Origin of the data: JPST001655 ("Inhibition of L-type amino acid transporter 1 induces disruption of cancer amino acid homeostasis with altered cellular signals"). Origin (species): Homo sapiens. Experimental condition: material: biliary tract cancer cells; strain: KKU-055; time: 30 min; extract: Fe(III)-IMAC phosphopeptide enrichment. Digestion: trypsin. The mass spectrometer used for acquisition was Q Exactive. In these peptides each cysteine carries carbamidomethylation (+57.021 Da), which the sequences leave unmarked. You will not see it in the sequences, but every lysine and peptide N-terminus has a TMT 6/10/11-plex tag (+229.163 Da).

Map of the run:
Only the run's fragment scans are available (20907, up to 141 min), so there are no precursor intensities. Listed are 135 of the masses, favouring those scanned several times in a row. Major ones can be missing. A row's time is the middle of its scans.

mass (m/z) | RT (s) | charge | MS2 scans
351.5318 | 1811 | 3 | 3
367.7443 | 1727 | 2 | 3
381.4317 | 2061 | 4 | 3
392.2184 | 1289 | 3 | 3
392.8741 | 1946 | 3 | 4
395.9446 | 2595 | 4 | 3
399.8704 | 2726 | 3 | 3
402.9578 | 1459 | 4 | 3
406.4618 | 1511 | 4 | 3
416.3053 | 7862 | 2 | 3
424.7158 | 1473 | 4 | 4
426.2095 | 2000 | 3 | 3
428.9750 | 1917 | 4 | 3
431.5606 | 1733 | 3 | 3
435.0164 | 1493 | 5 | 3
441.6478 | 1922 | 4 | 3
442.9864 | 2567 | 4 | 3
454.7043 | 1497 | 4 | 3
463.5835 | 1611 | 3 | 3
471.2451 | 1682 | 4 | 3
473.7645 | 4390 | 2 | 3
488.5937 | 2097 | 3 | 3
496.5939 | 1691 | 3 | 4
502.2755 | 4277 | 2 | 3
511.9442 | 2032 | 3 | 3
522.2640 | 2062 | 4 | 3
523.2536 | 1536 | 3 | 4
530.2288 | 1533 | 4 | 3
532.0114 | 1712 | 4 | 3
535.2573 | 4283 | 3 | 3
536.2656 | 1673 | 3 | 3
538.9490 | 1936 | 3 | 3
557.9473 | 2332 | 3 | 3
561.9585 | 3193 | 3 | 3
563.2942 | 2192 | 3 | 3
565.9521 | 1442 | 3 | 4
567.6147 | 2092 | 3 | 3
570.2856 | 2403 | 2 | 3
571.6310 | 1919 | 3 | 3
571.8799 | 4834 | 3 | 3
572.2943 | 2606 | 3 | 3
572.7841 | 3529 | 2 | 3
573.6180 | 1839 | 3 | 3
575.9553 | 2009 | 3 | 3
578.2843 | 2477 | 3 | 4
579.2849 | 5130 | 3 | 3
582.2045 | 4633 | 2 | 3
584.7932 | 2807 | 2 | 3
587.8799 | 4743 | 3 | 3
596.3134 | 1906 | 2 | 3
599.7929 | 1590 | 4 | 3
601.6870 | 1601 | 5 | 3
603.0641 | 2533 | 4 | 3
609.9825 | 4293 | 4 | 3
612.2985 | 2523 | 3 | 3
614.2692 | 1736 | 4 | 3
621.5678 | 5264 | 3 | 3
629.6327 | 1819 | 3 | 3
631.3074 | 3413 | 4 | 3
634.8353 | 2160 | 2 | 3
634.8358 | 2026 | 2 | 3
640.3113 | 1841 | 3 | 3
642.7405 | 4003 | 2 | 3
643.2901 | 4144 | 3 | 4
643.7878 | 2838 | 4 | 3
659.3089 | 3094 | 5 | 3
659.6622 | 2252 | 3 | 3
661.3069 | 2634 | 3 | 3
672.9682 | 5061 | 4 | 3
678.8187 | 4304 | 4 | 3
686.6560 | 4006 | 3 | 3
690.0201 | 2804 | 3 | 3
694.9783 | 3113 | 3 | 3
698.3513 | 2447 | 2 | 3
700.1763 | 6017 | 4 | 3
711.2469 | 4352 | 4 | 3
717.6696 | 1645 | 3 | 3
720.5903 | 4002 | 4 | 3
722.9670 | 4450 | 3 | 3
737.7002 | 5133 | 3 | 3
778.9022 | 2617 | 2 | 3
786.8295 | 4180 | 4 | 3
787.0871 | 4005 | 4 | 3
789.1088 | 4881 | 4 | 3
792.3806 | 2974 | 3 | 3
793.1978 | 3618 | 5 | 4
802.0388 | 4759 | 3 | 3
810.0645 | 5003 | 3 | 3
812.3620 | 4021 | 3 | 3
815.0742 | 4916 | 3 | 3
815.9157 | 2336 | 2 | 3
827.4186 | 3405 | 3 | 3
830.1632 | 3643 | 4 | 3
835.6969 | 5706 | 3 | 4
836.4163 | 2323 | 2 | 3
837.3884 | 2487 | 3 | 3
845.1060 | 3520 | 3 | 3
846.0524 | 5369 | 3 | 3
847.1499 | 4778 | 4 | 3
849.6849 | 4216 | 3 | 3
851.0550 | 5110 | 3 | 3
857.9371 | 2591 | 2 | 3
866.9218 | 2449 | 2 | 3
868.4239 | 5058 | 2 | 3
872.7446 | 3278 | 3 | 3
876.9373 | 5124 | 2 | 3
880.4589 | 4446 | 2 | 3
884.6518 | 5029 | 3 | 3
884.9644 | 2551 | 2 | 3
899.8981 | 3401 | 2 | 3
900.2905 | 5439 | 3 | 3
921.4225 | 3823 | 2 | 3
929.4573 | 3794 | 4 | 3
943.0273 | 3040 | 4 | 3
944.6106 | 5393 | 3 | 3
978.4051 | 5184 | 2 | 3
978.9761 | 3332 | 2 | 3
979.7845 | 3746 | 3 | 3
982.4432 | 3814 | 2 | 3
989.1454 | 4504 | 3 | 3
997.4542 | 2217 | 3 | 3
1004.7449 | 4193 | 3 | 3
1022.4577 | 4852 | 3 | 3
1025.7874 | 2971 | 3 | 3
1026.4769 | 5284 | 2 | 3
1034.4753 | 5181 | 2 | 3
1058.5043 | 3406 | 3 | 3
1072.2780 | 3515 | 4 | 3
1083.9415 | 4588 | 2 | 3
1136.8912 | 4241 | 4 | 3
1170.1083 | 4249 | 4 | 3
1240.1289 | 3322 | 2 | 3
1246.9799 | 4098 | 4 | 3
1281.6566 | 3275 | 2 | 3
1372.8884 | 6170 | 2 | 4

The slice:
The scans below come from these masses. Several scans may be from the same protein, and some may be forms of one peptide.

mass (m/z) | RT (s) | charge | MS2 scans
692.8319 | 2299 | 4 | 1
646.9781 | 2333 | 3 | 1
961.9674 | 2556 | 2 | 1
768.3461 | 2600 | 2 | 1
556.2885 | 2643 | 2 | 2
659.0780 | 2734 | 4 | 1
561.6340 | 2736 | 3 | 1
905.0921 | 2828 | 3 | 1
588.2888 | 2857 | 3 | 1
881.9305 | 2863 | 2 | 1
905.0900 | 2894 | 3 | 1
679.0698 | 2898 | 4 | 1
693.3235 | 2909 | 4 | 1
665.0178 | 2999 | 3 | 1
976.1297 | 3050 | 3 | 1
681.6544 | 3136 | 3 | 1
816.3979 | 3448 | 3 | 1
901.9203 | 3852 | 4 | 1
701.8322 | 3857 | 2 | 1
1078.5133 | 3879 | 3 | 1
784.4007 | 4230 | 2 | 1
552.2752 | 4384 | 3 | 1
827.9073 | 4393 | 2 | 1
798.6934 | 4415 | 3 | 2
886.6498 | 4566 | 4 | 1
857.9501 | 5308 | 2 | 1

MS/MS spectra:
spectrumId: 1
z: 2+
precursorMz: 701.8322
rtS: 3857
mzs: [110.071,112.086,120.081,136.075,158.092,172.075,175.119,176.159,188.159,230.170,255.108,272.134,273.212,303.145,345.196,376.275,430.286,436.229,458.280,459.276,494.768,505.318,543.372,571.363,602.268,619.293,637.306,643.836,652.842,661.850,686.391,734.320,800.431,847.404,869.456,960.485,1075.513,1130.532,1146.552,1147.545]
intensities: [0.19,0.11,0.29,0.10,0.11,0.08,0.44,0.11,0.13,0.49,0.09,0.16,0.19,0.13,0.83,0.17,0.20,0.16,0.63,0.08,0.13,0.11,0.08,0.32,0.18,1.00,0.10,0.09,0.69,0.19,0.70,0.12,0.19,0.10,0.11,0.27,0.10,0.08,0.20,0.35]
Match: DLIDNS[+79.9663]FNR [high]
Fragment matches:
  112.086 imm R-NH3
  120.081 imm F
  158.092 y1-NH3+
  175.119 y1+
  230.170 tag ion
  272.134 y2-NH3+
  345.196 b1+
  430.286 a2+
  436.229 y3+
  458.280 b2+
  543.372 a3+
  571.363 b3+
  619.293 y5-H3PO4+
  652.842 precursor-H3PO4++
  686.391 b4+
  734.320 y6-H3PO4+
  800.431 b5+
  847.404 y7-H3PO4+
  869.456 b6-H3PO4+
  960.485 y8-H3PO4+

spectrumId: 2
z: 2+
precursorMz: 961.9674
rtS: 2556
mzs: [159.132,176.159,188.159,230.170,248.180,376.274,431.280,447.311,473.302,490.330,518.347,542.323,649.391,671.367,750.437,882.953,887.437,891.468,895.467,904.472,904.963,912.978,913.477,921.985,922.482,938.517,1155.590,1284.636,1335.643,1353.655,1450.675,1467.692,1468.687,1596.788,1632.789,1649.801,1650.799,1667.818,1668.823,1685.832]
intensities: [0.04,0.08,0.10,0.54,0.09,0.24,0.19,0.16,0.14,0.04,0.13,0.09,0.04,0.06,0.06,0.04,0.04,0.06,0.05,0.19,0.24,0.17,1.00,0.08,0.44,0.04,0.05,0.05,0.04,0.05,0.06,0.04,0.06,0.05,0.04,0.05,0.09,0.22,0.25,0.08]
Match: SRS[+79.9663]ESETSTMAAK [medium] / SRSES[+79.9663]ETSTMAAK [very low]
The doubt is over which residue is modified.
Fragment matches for the first candidate:
  230.170 tag ion
  376.274 y1+
  447.311 y2+
  473.302 b2+
  518.347 y3+
  542.323 b3-H3PO4+
  649.391 y4+
  671.367 b4-H3PO4+
  750.437 y5+
  887.437 b6-H3PO4+
  912.978 precursor-H3PO4++
  938.517 y7+

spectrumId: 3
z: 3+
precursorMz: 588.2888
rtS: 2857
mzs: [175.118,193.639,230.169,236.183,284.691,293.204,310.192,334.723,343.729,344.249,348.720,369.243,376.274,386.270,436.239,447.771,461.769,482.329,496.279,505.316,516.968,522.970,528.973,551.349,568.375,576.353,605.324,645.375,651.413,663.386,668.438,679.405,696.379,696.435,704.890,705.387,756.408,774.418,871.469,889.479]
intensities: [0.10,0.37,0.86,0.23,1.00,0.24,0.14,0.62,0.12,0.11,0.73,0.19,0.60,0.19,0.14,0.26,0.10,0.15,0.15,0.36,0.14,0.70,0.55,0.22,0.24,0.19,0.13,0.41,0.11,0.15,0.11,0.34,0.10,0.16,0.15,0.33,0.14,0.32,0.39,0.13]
Match: RLS[+79.9663]QPES[+79.9663]AEK [high]
Fragment matches:
  193.639 b1++
  230.169 tag ion
  284.691 b3-H3PO4++
  348.720 b4-H3PO4++
  376.274 y1+
  386.270 b1+
  436.239 y6-H3PO4++
  461.769 b6-H3PO4++
  482.329 b2-NH3+
  505.316 y2+
  568.375 b3-H3PO4+
  576.353 y3+
  645.375 y4-H3PO4+
  696.435 b4-H3PO4+
  774.418 y5-H3PO4+
  871.469 y6-H3PO4+

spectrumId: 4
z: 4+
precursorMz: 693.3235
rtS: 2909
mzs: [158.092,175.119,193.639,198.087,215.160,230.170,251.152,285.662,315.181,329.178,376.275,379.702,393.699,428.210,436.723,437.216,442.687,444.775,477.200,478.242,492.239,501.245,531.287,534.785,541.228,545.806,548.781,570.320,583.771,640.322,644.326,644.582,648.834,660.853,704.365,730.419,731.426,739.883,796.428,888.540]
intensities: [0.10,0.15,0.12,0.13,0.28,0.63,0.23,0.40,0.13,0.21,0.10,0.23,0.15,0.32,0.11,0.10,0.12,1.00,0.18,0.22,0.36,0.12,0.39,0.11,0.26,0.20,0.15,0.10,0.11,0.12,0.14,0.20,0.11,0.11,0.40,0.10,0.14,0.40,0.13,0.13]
Match: RDS[+79.9663]SES[+79.9663]QLASTESDKPTTGR [fairly high] / RDSS[+79.9663]ES[+79.9663]QLASTESDKPTTGR [very low]
The doubt is over which residue is modified.
Fragment matches for the first candidate:
  158.092 y1-NH3+
  175.119 y1+
  193.639 b1++
  230.170 tag ion
  251.152 b2++
  285.662 b3-H3PO4++
  329.178 b4-H3PO4++
  393.699 b5-H3PO4++
  442.687 b5++
  444.775 y6++
  477.200 b6-H3PO4++
  531.287 y5+
  541.228 b7-H3PO4++
  545.806 y8++
  570.320 b3-H3PO4+
  660.853 y10++
  704.365 y11++
  739.883 y12++
  796.428 y13++
  888.540 y6+

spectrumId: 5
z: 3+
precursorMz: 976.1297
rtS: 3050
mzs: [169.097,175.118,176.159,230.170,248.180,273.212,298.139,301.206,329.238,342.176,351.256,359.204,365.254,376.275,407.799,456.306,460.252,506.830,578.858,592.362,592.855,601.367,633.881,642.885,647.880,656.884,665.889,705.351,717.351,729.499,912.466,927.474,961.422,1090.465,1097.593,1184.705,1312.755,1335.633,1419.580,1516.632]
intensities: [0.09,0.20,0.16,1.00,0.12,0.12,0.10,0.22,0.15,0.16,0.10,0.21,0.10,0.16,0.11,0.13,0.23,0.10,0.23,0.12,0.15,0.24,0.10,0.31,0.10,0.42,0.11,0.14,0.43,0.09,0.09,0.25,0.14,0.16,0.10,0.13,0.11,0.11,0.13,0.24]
Match: AAKLS[+79.9663]EGSQPAEEEEDQETPSR [medium] / AAKLSEGS[+79.9663]QPAEEEEDQETPSR [very low]
The doubt is over which residue is modified.
Fragment matches for the first candidate:
  169.097 internal PA
  175.118 y1+
  230.170 tag ion
  273.212 a1+
  298.139 internal PAE
  301.206 b1+
  342.176 y3-NH3+
  359.204 y3+
  365.254 b3++
  456.306 b5-H3PO4++
  460.252 y4+
  592.855 b8-H3PO4++
  656.884 b9-H3PO4++
  717.351 y6+
  729.499 b3+
  961.422 y8+
  1090.465 y9+
  1184.705 b8-H3PO4+
  1312.755 b9-H3PO4+
  1419.580 y12+
  1516.632 y13+

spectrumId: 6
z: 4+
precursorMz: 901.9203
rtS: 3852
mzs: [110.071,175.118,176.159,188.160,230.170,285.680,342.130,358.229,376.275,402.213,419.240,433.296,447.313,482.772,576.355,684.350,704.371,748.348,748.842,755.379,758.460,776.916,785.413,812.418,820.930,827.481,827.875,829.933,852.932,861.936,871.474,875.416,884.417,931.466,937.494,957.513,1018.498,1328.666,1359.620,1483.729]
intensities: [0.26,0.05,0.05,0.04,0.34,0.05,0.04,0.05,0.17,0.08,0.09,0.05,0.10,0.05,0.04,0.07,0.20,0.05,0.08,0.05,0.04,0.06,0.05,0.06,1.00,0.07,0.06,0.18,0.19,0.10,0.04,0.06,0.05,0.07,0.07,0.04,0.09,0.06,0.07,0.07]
Match: QEASTGQSPEDHASLAPPLS[+79.9663]PDHSS[+79.9663]LEAK [low] / QEASTGQSPEDHASLAPPLSPDHS[+79.9663]S[+79.9663]LEAK [very low] / QEASTGQSPEDHASLAPPLS[+79.9663]PDHS[+79.9663]SLEAK [very low]
The doubt is over which residue is modified.
Fragment matches for the first candidate:
  110.071 imm H
  230.170 tag ion
  342.130 internal PED
  358.229 b1+
  376.275 y1+
  447.313 y2+
  576.355 y3+
  748.842 b12++
  758.460 y5-H3PO4+
  827.875 b14++
  875.416 b15-H2O++
  884.417 b15++
  931.466 b7+
  1018.498 b8+
  1359.620 b11+

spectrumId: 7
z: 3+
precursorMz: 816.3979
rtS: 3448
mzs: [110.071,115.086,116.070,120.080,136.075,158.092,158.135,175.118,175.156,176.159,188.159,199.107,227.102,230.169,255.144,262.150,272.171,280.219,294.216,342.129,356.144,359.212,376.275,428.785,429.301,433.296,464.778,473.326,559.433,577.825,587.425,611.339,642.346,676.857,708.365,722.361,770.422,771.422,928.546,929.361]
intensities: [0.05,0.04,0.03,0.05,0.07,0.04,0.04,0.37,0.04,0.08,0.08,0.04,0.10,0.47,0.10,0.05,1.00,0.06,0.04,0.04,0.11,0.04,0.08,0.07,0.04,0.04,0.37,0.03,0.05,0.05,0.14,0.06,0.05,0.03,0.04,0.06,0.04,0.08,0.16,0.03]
Match: KPEDPEECPEEVYDPR [fairly high]
Fragment matches:
  136.075 imm Y
  158.092 y1-NH3+
  175.118 y1+
  199.107 internal PE-CO
  227.102 internal PE
  230.169 tag ion
  255.144 y2-NH3+
  272.171 y2+
  294.216 b1++
  342.129 internal PED
  356.144 internal PEE
  464.778 b4++
  559.433 a1+
  577.825 b6++
  587.425 b1+
  642.346 b7++
  722.361 b8++
  928.546 b4+

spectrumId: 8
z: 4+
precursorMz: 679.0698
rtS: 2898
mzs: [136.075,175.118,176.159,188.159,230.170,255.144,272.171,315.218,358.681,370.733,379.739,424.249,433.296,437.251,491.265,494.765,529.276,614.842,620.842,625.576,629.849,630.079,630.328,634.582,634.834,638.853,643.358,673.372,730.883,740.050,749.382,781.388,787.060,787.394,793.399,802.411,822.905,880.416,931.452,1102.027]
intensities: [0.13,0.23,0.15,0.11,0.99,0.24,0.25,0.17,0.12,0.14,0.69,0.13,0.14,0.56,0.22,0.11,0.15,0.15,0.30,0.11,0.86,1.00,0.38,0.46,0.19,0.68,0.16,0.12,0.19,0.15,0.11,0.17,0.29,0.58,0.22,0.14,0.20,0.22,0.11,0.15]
Match: SSSIS[+79.9663]EEKGDS[+79.9663]DDEKPR [fairly high]
Fragment matches:
  175.118 y1+
  230.170 tag ion
  255.144 y2-NH3+
  272.171 y2+
  315.218 y3++
  370.733 y4-H2O++
  379.739 y4++
  437.251 y5++
  491.265 b3+
  494.765 y6++
  529.276 y7-H3PO4++
  673.372 b5-H3PO4+
  730.883 b10-H3PO4++
  802.411 b6-H3PO4+
  931.452 b7-H3PO4+

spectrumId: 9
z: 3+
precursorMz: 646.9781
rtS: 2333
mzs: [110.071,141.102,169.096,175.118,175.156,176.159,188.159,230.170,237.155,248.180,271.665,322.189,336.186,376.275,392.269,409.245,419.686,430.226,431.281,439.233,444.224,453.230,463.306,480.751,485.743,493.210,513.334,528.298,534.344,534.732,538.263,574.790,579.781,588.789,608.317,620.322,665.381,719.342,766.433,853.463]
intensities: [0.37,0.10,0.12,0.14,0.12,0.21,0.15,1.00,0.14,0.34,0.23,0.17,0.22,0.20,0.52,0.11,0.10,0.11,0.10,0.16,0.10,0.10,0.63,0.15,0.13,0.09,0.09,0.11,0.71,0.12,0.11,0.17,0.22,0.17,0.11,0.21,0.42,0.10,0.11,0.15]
Match: SRS[+79.9663]ESETSTM[+15.9949]AAK [fairly high] / S[+79.9663]RSESETSTM[+15.9949]AAK [very low]
The doubt is over which residue is modified.
Fragment matches for the first candidate:
  230.170 tag ion
  237.155 b2++
  271.665 b3-H3PO4++
  336.186 b4-H3PO4++
  376.275 y1+
  419.686 b5-H2O++
  444.224 b6-H3PO4++
  493.210 b6++
  534.732 b7-H2O++
  538.263 b8-H3PO4++
  588.789 b9-H3PO4++
  665.381 y4+
  766.433 y5+
  853.463 y6+

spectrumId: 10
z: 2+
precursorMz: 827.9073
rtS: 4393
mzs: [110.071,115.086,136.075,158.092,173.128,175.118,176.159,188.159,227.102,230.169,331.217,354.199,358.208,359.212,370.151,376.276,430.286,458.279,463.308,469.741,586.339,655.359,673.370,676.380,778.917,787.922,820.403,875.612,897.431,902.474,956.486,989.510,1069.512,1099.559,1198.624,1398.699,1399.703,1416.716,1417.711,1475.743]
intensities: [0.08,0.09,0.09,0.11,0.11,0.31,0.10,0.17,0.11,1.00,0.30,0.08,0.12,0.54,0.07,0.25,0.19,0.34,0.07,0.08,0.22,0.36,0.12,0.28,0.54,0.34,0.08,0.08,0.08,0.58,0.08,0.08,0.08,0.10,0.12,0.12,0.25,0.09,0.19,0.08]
Match: EVQS[+79.9663]PEGMISLR [high]
Fragment matches:
  158.092 y1-NH3+
  175.118 y1+
  227.102 internal PE
  230.169 tag ion
  331.217 a1+
  358.208 y3-NH3+
  359.212 b1+
  430.286 a2+
  458.279 b2+
  586.339 b3+
  655.359 b4-H3PO4+
  676.380 y6+
  778.917 precursor-H3PO4++
  902.474 y8+
  1069.512 b8-H3PO4+
  1099.559 y10-H3PO4+
  1198.624 y11-H3PO4+

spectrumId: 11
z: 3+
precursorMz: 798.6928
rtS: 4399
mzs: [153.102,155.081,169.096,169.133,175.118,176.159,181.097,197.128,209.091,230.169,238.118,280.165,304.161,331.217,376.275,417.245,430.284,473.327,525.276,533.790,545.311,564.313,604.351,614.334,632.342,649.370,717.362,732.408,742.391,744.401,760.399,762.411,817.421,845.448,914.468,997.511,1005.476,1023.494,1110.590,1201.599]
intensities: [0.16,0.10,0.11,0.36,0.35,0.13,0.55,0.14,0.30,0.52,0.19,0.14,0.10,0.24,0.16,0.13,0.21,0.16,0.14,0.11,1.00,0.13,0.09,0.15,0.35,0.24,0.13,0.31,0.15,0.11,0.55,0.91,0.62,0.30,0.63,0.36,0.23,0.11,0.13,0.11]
Match: TVDSQGPT[+79.9663]PVCT[+79.9663]PTFLER [high]
Fragment matches:
  155.081 internal GP
  169.133 internal PV-CO
  175.118 y1+
  197.128 internal PV
  230.169 tag ion
  304.161 y2+
  331.217 b1+
  417.245 y3+
  430.284 b2+
  545.311 b3+
  564.313 y4+
  604.351 a4+
  614.334 b4-H2O+
  632.342 b4+
  732.408 a5+
  742.391 b5-H2O+
  744.401 y6-H2O+
  760.399 b5+
  762.411 y6+
  817.421 b6+
  845.448 y7-H3PO4+
  914.468 b7+
  997.511 b8-H3PO4+
  1005.476 y8-H3PO4+
  1201.599 y10-H3PO4+

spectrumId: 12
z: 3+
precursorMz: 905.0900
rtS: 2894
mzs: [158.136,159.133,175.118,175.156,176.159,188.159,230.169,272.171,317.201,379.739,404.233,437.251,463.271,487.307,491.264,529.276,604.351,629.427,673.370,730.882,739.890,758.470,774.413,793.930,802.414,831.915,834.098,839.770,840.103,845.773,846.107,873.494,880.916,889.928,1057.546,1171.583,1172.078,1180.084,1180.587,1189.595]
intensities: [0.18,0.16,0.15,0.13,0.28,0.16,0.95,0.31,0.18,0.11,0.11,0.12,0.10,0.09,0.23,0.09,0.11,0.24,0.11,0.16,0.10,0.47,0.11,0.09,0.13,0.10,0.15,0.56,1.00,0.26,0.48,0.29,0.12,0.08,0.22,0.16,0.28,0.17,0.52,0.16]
The same neutral mass as scan 8, in a different charge state and at about the same time. The peaks in common include that scan's b3+, y1+, y2+, y4++ and y5++.
Match: SSSIS[+79.9663]EEKGDS[+79.9663]DDEKPR [high]
Fragment matches:
  175.118 y1+
  230.169 tag ion
  272.171 y2+
  317.201 b1+
  379.739 y4++
  404.233 b2+
  437.251 y5++
  463.271 a3+
  491.264 b3+
  529.276 y7-H3PO4++
  604.351 b4+
  629.427 y3+
  673.370 b5-H3PO4+
  730.882 b10-H3PO4++
  758.470 y4+
  793.930 y10-H3PO4++
  802.414 b6-H3PO4+
  873.494 y5+
  1057.546 y7-H3PO4+

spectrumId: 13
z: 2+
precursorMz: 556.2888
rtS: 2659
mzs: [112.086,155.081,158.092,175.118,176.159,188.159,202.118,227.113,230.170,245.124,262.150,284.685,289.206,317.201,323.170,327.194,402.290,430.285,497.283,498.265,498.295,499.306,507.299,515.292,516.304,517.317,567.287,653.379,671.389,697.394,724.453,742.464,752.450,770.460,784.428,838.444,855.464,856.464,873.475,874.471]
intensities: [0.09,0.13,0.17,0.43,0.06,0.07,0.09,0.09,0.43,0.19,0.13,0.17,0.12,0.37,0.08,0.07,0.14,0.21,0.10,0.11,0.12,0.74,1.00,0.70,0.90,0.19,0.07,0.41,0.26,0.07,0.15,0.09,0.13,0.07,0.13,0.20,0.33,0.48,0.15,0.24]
Match: SLS[+79.9663]PGVSR [high]
Fragment matches:
  112.086 imm R-NH3
  155.081 internal PG
  158.092 y1-NH3+
  175.118 y1+
  230.170 tag ion
  245.124 y2-NH3+
  262.150 y2+
  289.206 a1+
  317.201 b1+
  402.290 a2+
  430.285 b2+
  497.283 y5-H2O+
  498.265 y5-NH3+
  499.306 b3-H3PO4+
  507.299 precursor-H3PO4++
  515.292 y5+
  653.379 b5-H3PO4+
  697.394 y7-H3PO4+
  752.450 b6-H3PO4+

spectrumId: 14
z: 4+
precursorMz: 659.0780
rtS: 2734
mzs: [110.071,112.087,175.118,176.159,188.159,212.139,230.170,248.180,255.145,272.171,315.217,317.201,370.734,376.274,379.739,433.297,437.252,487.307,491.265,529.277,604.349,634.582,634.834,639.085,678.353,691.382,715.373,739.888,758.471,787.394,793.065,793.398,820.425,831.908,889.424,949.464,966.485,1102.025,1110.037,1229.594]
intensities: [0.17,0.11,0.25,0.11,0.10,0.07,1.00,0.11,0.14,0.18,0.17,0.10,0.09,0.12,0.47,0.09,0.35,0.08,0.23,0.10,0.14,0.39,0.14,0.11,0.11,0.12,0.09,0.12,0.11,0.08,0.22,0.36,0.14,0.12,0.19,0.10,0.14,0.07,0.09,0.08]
Against scan 12, this peptide measures about 79.97 Da lighter. Recurring here: that scan's b1+, b3+, b4+, y1+, y2+, y4+, y4++ and y5++.
Match: SSSISEEKGDS[+79.9663]DDEKPR [high]
Fragment matches:
  112.087 imm R-NH3
  175.118 y1+
  230.170 tag ion
  255.145 y2-NH3+
  272.171 y2+
  315.217 y3++
  317.201 b1+
  370.734 y4-H2O++
  379.739 y4++
  437.252 y5++
  487.307 internal EK
  491.265 b3+
  529.277 y7-H3PO4++
  604.349 b4+
  634.582 precursor-H3PO4++++
  634.834 precursor-H3PO4++++ M+1
  691.382 b5+
  739.888 b10++
  758.471 y4+
  820.425 b6+
  831.908 b12-H3PO4++
  889.424 b13-H3PO4++
  949.464 b7+
  966.485 y13-H3PO4++
  1229.594 y9-H3PO4+

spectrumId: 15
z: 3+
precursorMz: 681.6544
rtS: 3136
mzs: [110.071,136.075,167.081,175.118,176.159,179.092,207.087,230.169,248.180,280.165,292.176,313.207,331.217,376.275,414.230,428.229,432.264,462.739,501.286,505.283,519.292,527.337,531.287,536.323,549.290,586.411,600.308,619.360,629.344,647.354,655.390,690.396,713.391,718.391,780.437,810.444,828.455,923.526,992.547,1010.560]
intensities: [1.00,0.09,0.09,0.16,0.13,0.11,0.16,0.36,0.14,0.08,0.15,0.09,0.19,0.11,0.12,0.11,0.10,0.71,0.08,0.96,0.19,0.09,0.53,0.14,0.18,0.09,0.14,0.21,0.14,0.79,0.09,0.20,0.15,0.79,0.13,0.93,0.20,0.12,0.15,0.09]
Match: TTSQAHS[+79.9663]LPLS[+79.9663]PASTR [high]
Fragment matches:
  110.071 imm H
  175.118 y1+
  230.169 tag ion
  331.217 b1+
  428.229 b6++
  432.264 b2+
  462.739 b7-H3PO4++
  501.286 b3-H2O+
  519.292 b3+
  531.287 y5+
  600.308 y6-H3PO4+
  619.360 a4+
  629.344 b4-H2O+
  647.354 b4+
  690.396 a5+
  713.391 y7-H3PO4+
  718.391 b5+
  810.444 y8-H3PO4+
  923.526 y9-H3PO4+

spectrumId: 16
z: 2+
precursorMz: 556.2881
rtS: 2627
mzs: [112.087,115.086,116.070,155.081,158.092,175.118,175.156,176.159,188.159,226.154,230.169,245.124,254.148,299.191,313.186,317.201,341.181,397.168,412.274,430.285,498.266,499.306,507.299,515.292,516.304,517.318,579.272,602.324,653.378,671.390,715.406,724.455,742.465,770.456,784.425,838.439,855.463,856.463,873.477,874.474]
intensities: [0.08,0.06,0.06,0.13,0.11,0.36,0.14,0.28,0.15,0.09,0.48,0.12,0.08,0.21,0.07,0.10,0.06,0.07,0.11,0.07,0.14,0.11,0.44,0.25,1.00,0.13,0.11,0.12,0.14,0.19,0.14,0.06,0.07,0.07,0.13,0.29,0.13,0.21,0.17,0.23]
Match: S[+79.9663]LSPGVSR [high]
Fragment matches:
  112.087 imm R-NH3
  158.092 y1-NH3+
  175.118 y1+
  230.169 tag ion
  245.124 y2-NH3+
  254.148 internal PGV
  341.181 internal SPGV
  397.168 b1+
  412.274 b2-H3PO4+
  498.266 y5-NH3+
  499.306 b3-H3PO4+
  507.299 precursor-H3PO4++
  515.292 y5+
  579.272 b3-H2O+
  602.324 y6+
  653.378 b5-H3PO4+
  715.406 y7+

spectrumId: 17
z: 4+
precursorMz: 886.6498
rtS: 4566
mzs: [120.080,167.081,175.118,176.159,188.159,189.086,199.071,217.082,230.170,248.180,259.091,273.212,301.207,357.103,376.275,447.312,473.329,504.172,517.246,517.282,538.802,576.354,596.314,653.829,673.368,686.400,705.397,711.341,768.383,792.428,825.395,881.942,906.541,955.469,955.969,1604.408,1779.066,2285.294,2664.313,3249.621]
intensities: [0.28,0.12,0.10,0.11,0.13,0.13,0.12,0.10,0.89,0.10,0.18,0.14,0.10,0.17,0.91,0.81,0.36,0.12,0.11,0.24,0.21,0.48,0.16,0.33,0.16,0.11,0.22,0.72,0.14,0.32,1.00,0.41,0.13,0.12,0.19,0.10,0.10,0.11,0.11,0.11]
Match: no reliable match

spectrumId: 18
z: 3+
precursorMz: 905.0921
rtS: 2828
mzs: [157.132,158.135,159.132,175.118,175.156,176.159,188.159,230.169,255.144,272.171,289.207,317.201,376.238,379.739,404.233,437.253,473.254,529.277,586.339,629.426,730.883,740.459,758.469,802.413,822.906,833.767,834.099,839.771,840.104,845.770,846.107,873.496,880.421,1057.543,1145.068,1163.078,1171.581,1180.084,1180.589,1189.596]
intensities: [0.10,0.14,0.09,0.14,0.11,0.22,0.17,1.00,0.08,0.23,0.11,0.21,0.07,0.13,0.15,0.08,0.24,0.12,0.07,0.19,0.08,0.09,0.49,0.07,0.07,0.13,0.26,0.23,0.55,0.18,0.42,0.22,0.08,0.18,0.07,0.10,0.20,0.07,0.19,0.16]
Same neutral mass as scan 8, in a different charge state. A modification may sit on another residue here, which would move the fragments between the two sites. The peaks in common include scan 8's y1+, y2+, y4++ and y5++.
Match: SSS[+79.9663]ISEEKGDS[+79.9663]DDEKPR [medium] / SSSIS[+79.9663]EEKGDS[+79.9663]DDEKPR [very low]
The doubt is over which residue is modified.
Fragment matches for the first candidate:
  175.118 y1+
  230.169 tag ion
  255.144 y2-NH3+
  272.171 y2+
  289.207 a1+
  317.201 b1+
  376.238 a2+
  379.739 y4++
  404.233 b2+
  437.253 y5++
  473.254 b3-H3PO4+
  529.277 y7-H3PO4++
  586.339 b4-H3PO4+
  629.426 y3+
  730.883 b10-H3PO4++
  740.459 y4-H2O+
  758.469 y4+
  802.413 b6-H3PO4+
  873.496 y5+
  1057.543 y7-H3PO4+

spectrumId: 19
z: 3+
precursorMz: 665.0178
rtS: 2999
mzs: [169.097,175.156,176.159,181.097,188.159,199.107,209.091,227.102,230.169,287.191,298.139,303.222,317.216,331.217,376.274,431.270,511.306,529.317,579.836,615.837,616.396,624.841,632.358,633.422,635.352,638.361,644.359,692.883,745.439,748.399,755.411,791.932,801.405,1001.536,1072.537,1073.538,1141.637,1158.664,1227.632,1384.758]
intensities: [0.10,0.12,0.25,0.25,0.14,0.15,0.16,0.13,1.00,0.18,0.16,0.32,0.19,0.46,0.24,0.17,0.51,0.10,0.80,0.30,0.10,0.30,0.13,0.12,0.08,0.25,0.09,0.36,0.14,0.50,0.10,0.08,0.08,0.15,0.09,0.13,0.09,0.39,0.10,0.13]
Match: TPT[+79.9663]PEPAEVETRK [high]
Fragment matches:
  169.097 internal PA
  199.107 internal PE-CO
  209.091 internal PE-H2O
  227.102 internal PE
  230.169 tag ion
  298.139 internal EPA
  303.222 a1+
  317.216 y3++
  331.217 b1+
  376.274 y1+
  431.270 y5++
  511.306 b3-H3PO4+
  579.836 y8++
  616.396 y3-NH3+
  632.358 precursor-H3PO4+++
  633.422 y3+
  635.352 y9-H2O++
  644.359 y9++
  692.883 y10++
  745.439 y4-NH3+
  1141.637 y8-NH3+
  1158.664 y8+
  1384.758 y10+

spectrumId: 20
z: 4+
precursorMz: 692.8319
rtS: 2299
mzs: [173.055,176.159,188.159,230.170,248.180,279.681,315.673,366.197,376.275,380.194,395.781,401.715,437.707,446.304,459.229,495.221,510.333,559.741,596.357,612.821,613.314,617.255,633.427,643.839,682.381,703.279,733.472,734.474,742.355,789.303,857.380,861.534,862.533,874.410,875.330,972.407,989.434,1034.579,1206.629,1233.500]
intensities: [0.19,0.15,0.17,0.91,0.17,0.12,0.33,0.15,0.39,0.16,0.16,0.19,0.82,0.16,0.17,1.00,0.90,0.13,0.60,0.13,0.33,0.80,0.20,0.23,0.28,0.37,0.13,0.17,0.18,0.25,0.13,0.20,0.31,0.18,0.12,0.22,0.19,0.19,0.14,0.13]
Match: ERDEDDEDGDGDGDGATGKK [high]
Fragment matches:
  173.055 internal DG
  230.170 tag ion
  315.673 b3++
  376.275 y1+
  380.194 b4++
  395.781 y3++
  437.707 b5++
  446.304 y4++
  495.221 b6++
  510.333 y6++
  559.741 b7++
  596.357 y8++
  613.314 b3-NH3+
  617.255 b8++
  682.381 y10++
  703.279 b10++
  742.355 b4-NH3+
  789.303 b12++
  857.380 b5-NH3+
  874.410 b5+
  875.330 b14++
  972.407 b6-NH3+
  989.434 b6+
  1233.500 b8+

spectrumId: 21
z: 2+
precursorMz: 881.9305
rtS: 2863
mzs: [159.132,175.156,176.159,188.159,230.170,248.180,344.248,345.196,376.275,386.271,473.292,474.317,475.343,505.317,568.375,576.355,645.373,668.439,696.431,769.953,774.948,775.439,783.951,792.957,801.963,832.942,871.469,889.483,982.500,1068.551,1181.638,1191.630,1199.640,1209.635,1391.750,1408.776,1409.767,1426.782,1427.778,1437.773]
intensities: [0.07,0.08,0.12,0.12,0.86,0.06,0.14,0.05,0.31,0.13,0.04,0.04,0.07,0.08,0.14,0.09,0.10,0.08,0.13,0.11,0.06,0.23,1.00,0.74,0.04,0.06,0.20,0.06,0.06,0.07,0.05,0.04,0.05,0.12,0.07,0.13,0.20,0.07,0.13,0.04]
The same neutral mass as scan 3, at another charge and at about the same time. Recurring here: scan 3's b1+, y1+, y2+ and y3+.
Match: RLS[+79.9663]QPES[+79.9663]AEK [high]
Fragment matches:
  230.170 tag ion
  376.275 y1+
  386.271 b1+
  505.317 y2+
  568.375 b3-H3PO4+
  576.355 y3+
  645.373 y4-H3PO4+
  696.431 b4-H3PO4+
  832.942 precursor-H3PO4++
  871.469 y6-H3PO4+

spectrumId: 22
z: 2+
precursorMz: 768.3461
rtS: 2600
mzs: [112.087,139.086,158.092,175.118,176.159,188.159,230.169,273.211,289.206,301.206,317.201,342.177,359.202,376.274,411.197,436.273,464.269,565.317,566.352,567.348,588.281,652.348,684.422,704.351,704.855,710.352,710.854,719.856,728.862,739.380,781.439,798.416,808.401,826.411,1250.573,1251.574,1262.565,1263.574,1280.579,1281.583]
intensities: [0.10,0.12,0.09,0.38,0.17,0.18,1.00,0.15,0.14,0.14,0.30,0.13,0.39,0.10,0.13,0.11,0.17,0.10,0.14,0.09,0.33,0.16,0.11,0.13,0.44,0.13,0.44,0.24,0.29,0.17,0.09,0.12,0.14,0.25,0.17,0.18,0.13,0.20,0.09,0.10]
Match: SFTSSSPSS[+79.9663]PSR [medium] / SFTSSSPS[+79.9663]SPSR [very low]
The doubt is over which residue is modified.
Fragment matches for the first candidate:
  112.087 imm R-NH3
  158.092 y1-NH3+
  175.118 y1+
  230.169 tag ion
  289.206 a1+
  317.201 b1+
  342.177 y3-NH3+
  359.202 y3+
  436.273 a2+
  464.269 b2+
  565.317 b3+
  652.348 b4+
  739.380 b5+
  798.416 a6+
  808.401 b6-H2O+
  826.411 b6+

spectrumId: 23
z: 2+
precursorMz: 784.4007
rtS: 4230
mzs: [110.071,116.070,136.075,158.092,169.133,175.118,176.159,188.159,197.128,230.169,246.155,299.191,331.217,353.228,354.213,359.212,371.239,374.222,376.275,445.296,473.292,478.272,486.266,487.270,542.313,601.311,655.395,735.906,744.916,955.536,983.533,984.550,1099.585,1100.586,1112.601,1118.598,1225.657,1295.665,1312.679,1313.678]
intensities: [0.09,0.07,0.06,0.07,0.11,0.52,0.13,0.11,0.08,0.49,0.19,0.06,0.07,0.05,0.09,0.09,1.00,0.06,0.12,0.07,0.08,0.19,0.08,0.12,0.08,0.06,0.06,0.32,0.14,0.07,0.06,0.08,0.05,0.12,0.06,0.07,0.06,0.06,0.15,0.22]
Match: SGVS[+79.9663]ITIDDPVR [fairly high] / SGVSIT[+79.9663]IDDPVR [very low]
The doubt is over which residue is modified.
Fragment matches for the first candidate:
  158.092 y1-NH3+
  175.118 y1+
  230.169 tag ion
  353.228 y3-H2O+
  354.213 y3-NH3+
  371.239 y3+
  374.222 b2+
  445.296 a3+
  473.292 b3+
  486.266 y4+
  542.313 b4-H3PO4+
  655.395 b5-H3PO4+
  984.550 b8-H3PO4+
  1099.585 b9-H3PO4+

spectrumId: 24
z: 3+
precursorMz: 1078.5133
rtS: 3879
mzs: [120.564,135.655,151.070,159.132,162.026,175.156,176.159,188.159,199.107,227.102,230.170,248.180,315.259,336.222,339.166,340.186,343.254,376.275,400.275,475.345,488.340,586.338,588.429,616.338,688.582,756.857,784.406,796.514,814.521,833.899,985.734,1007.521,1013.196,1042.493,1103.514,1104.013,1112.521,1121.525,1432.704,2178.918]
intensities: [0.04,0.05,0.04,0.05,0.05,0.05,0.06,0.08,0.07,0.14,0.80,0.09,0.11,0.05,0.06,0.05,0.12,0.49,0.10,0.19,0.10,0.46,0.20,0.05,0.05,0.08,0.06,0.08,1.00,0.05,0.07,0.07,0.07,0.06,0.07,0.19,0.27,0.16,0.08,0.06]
Match: LGADES[+79.9663]EEEGRRGSLS[+79.9663]NAGDPEIVK [low] / LGADES[+79.9663]EEEGRRGS[+79.9663]LSNAGDPEIVK [low]
The doubt is over which residue is modified.
Fragment matches for the first candidate:
  199.107 internal PE-CO
  227.102 internal PE
  230.170 tag ion
  315.259 a1+
  340.186 internal PEI
  343.254 b1+
  376.275 y1+
  400.275 b2+
  475.345 y2+
  586.338 b4+
  588.429 y3+
  784.406 b6-H3PO4+
  796.514 y5-H2O+
  814.521 y5+
  1042.493 b8-H3PO4+
  1104.013 b19-H3PO4++

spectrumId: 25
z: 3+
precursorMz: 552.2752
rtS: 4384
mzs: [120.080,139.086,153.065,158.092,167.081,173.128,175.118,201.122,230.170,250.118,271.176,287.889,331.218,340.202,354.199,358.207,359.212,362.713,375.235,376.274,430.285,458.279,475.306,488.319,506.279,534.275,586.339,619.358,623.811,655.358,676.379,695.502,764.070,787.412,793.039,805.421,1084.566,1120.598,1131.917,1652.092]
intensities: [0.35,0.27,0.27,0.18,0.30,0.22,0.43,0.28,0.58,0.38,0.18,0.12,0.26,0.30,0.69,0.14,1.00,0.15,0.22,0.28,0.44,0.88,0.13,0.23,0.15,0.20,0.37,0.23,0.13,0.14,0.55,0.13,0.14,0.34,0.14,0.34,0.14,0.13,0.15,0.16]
The same neutral mass as scan 10, in a different charge state and at about the same time. Shared peaks include that scan's b1+, b2+, b3+, y1+ and y6+.
Match: EVQS[+79.9663]PEGMISLR [high]
Fragment matches:
  158.092 y1-NH3+
  173.128 internal IS-CO
  175.118 y1+
  201.122 internal IS
  230.170 tag ion
  271.176 y2-NH3+
  331.218 a1+
  358.207 y3-NH3+
  359.212 b1+
  375.235 y3+
  430.285 a2+
  458.279 b2+
  488.319 y4+
  586.339 b3+
  619.358 y5+
  655.358 b4-H3PO4+
  676.379 y6+
  787.412 y7-H2O+
  805.421 y7+

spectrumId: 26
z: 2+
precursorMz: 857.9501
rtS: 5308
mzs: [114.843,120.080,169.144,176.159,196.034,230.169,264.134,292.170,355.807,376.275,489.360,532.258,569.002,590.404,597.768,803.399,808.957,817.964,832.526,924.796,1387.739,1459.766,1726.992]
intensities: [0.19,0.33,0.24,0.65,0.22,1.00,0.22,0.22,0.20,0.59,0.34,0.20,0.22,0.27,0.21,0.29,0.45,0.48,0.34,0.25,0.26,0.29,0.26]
Match: S[+79.9663]LEEDLETLK [medium] / SLEEDLET[+79.9663]LK [very low]
The doubt is over which residue is modified.
Fragment matches for the first candidate:
  230.169 tag ion
  376.275 y1+
  489.360 y2+
  590.404 y3+
  808.957 precursor-H3PO4++
  832.526 y5+

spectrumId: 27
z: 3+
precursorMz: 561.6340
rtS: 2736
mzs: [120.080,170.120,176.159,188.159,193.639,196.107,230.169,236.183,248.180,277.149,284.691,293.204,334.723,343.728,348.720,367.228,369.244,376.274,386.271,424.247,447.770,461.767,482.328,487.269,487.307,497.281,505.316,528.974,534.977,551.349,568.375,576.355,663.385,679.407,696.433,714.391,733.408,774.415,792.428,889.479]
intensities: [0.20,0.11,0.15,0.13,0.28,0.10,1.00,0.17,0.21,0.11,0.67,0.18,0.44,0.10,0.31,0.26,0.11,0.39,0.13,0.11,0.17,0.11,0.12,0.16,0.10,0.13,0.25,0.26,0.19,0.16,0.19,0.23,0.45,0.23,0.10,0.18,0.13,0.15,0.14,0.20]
Compared with scan 3, the neutral mass is about 79.96 Da lighter. The peaks in common include that scan's b1+, b1++, y1+, y2+ and y3+.
Match: RLS[+79.9663]QPESAEK [high]
Fragment matches:
  193.639 b1++
  230.169 tag ion
  284.691 b3-H3PO4++
  348.720 b4-H3PO4++
  376.274 y1+
  386.271 b1+
  461.767 b6-H3PO4++
  482.328 b2-NH3+
  487.307 y2-H2O+
  505.316 y2+
  528.974 precursor-H3PO4+++
  568.375 b3-H3PO4+
  576.355 y3+
  663.385 y4+
  696.433 b4-H3PO4+
  774.415 y5-H2O+
  792.428 y5+
  889.479 y6+

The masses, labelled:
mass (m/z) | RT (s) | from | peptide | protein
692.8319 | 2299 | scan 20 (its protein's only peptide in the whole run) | ERDEDDEDGDGDGDGATGKK | METAP2 (rests on one peptide)
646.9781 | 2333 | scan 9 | SRS[+79.9663]ESETSTM[+15.9949]AAK (site uncertain) | ARK2N
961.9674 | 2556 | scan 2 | SRS[+79.9663]ESETSTMAAK (site uncertain) | ARK2N
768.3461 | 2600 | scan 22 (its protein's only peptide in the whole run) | SFTSSSPSS[+79.9663]PSR (site uncertain) | SORBS2 (or a close relative) (rests on one peptide)
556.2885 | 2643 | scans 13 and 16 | SLS[+79.9663]PGVSR | ACIN1
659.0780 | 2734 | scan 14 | SSSISEEKGDS[+79.9663]DDEKPR | ACIN1
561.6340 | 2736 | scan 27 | RLS[+79.9663]QPESAEK | ACIN1
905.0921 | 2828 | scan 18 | SSS[+79.9663]ISEEKGDS[+79.9663]DDEKPR (site uncertain) | ACIN1
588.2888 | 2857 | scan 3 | RLS[+79.9663]QPES[+79.9663]AEK | ACIN1
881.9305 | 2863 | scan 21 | RLS[+79.9663]QPES[+79.9663]AEK | ACIN1
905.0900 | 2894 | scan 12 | SSSIS[+79.9663]EEKGDS[+79.9663]DDEKPR | ACIN1
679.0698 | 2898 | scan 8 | SSSIS[+79.9663]EEKGDS[+79.9663]DDEKPR | ACIN1
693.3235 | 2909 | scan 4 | RDS[+79.9663]SES[+79.9663]QLASTESDKPTTGR (site uncertain) | ARK2N
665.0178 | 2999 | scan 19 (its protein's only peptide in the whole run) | TPT[+79.9663]PEPAEVETRK | NRBP1 (rests on one peptide)
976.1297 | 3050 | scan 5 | AAKLS[+79.9663]EGSQPAEEEEDQETPSR (site uncertain) | ACIN1
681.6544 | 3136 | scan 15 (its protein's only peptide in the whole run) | TTSQAHS[+79.9663]LPLS[+79.9663]PASTR | NFKB1 (rests on one peptide)
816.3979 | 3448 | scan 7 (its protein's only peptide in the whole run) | KPEDPEECPEEVYDPR | PSME3IP1 (rests on one peptide)
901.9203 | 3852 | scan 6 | QEASTGQSPEDHASLAPPLS[+79.9663]PDHSS[+79.9663]LEAK (site uncertain) | NES
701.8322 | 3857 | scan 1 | DLIDNS[+79.9663]FNR | FTSJ3
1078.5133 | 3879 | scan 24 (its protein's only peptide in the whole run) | LGADES[+79.9663]EEEGRRGSLS[+79.9663]NAGDPEIVK (site uncertain) | NRDC (rests on one peptide)
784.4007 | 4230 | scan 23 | SGVS[+79.9663]ITIDDPVR (site uncertain) | ACIN1
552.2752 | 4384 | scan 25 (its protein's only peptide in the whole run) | EVQS[+79.9663]PEGMISLR | NOL6 (rests on one peptide)
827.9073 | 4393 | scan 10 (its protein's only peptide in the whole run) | EVQS[+79.9663]PEGMISLR | NOL6 (rests on one peptide)
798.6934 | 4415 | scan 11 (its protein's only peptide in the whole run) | TVDSQGPT[+79.9663]PVCT[+79.9663]PTFLER | NIFK (rests on one peptide)
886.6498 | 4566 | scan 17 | unassigned | -
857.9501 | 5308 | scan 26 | S[+79.9663]LEEDLETLK (uncertain) | NES, if the peptide is right

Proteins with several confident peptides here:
- Scans 2, 4 and 9: 2 peptides of Protein ARK2N (ARK2N, Q96B23). These scans cover residues 64-83 and 143-155 of its 404 residues.
- Scans 3, 5, 8, 12, 13, 14, 16, 18, 21, 23 and 27: 5 peptides of Apoptotic chromatin condensation inducer in the nucleus (ACIN1, Q9UKV3). These scans cover residues 206-222, 236-257, 655-662, 708-717 and 987-998 of its 1341 residues.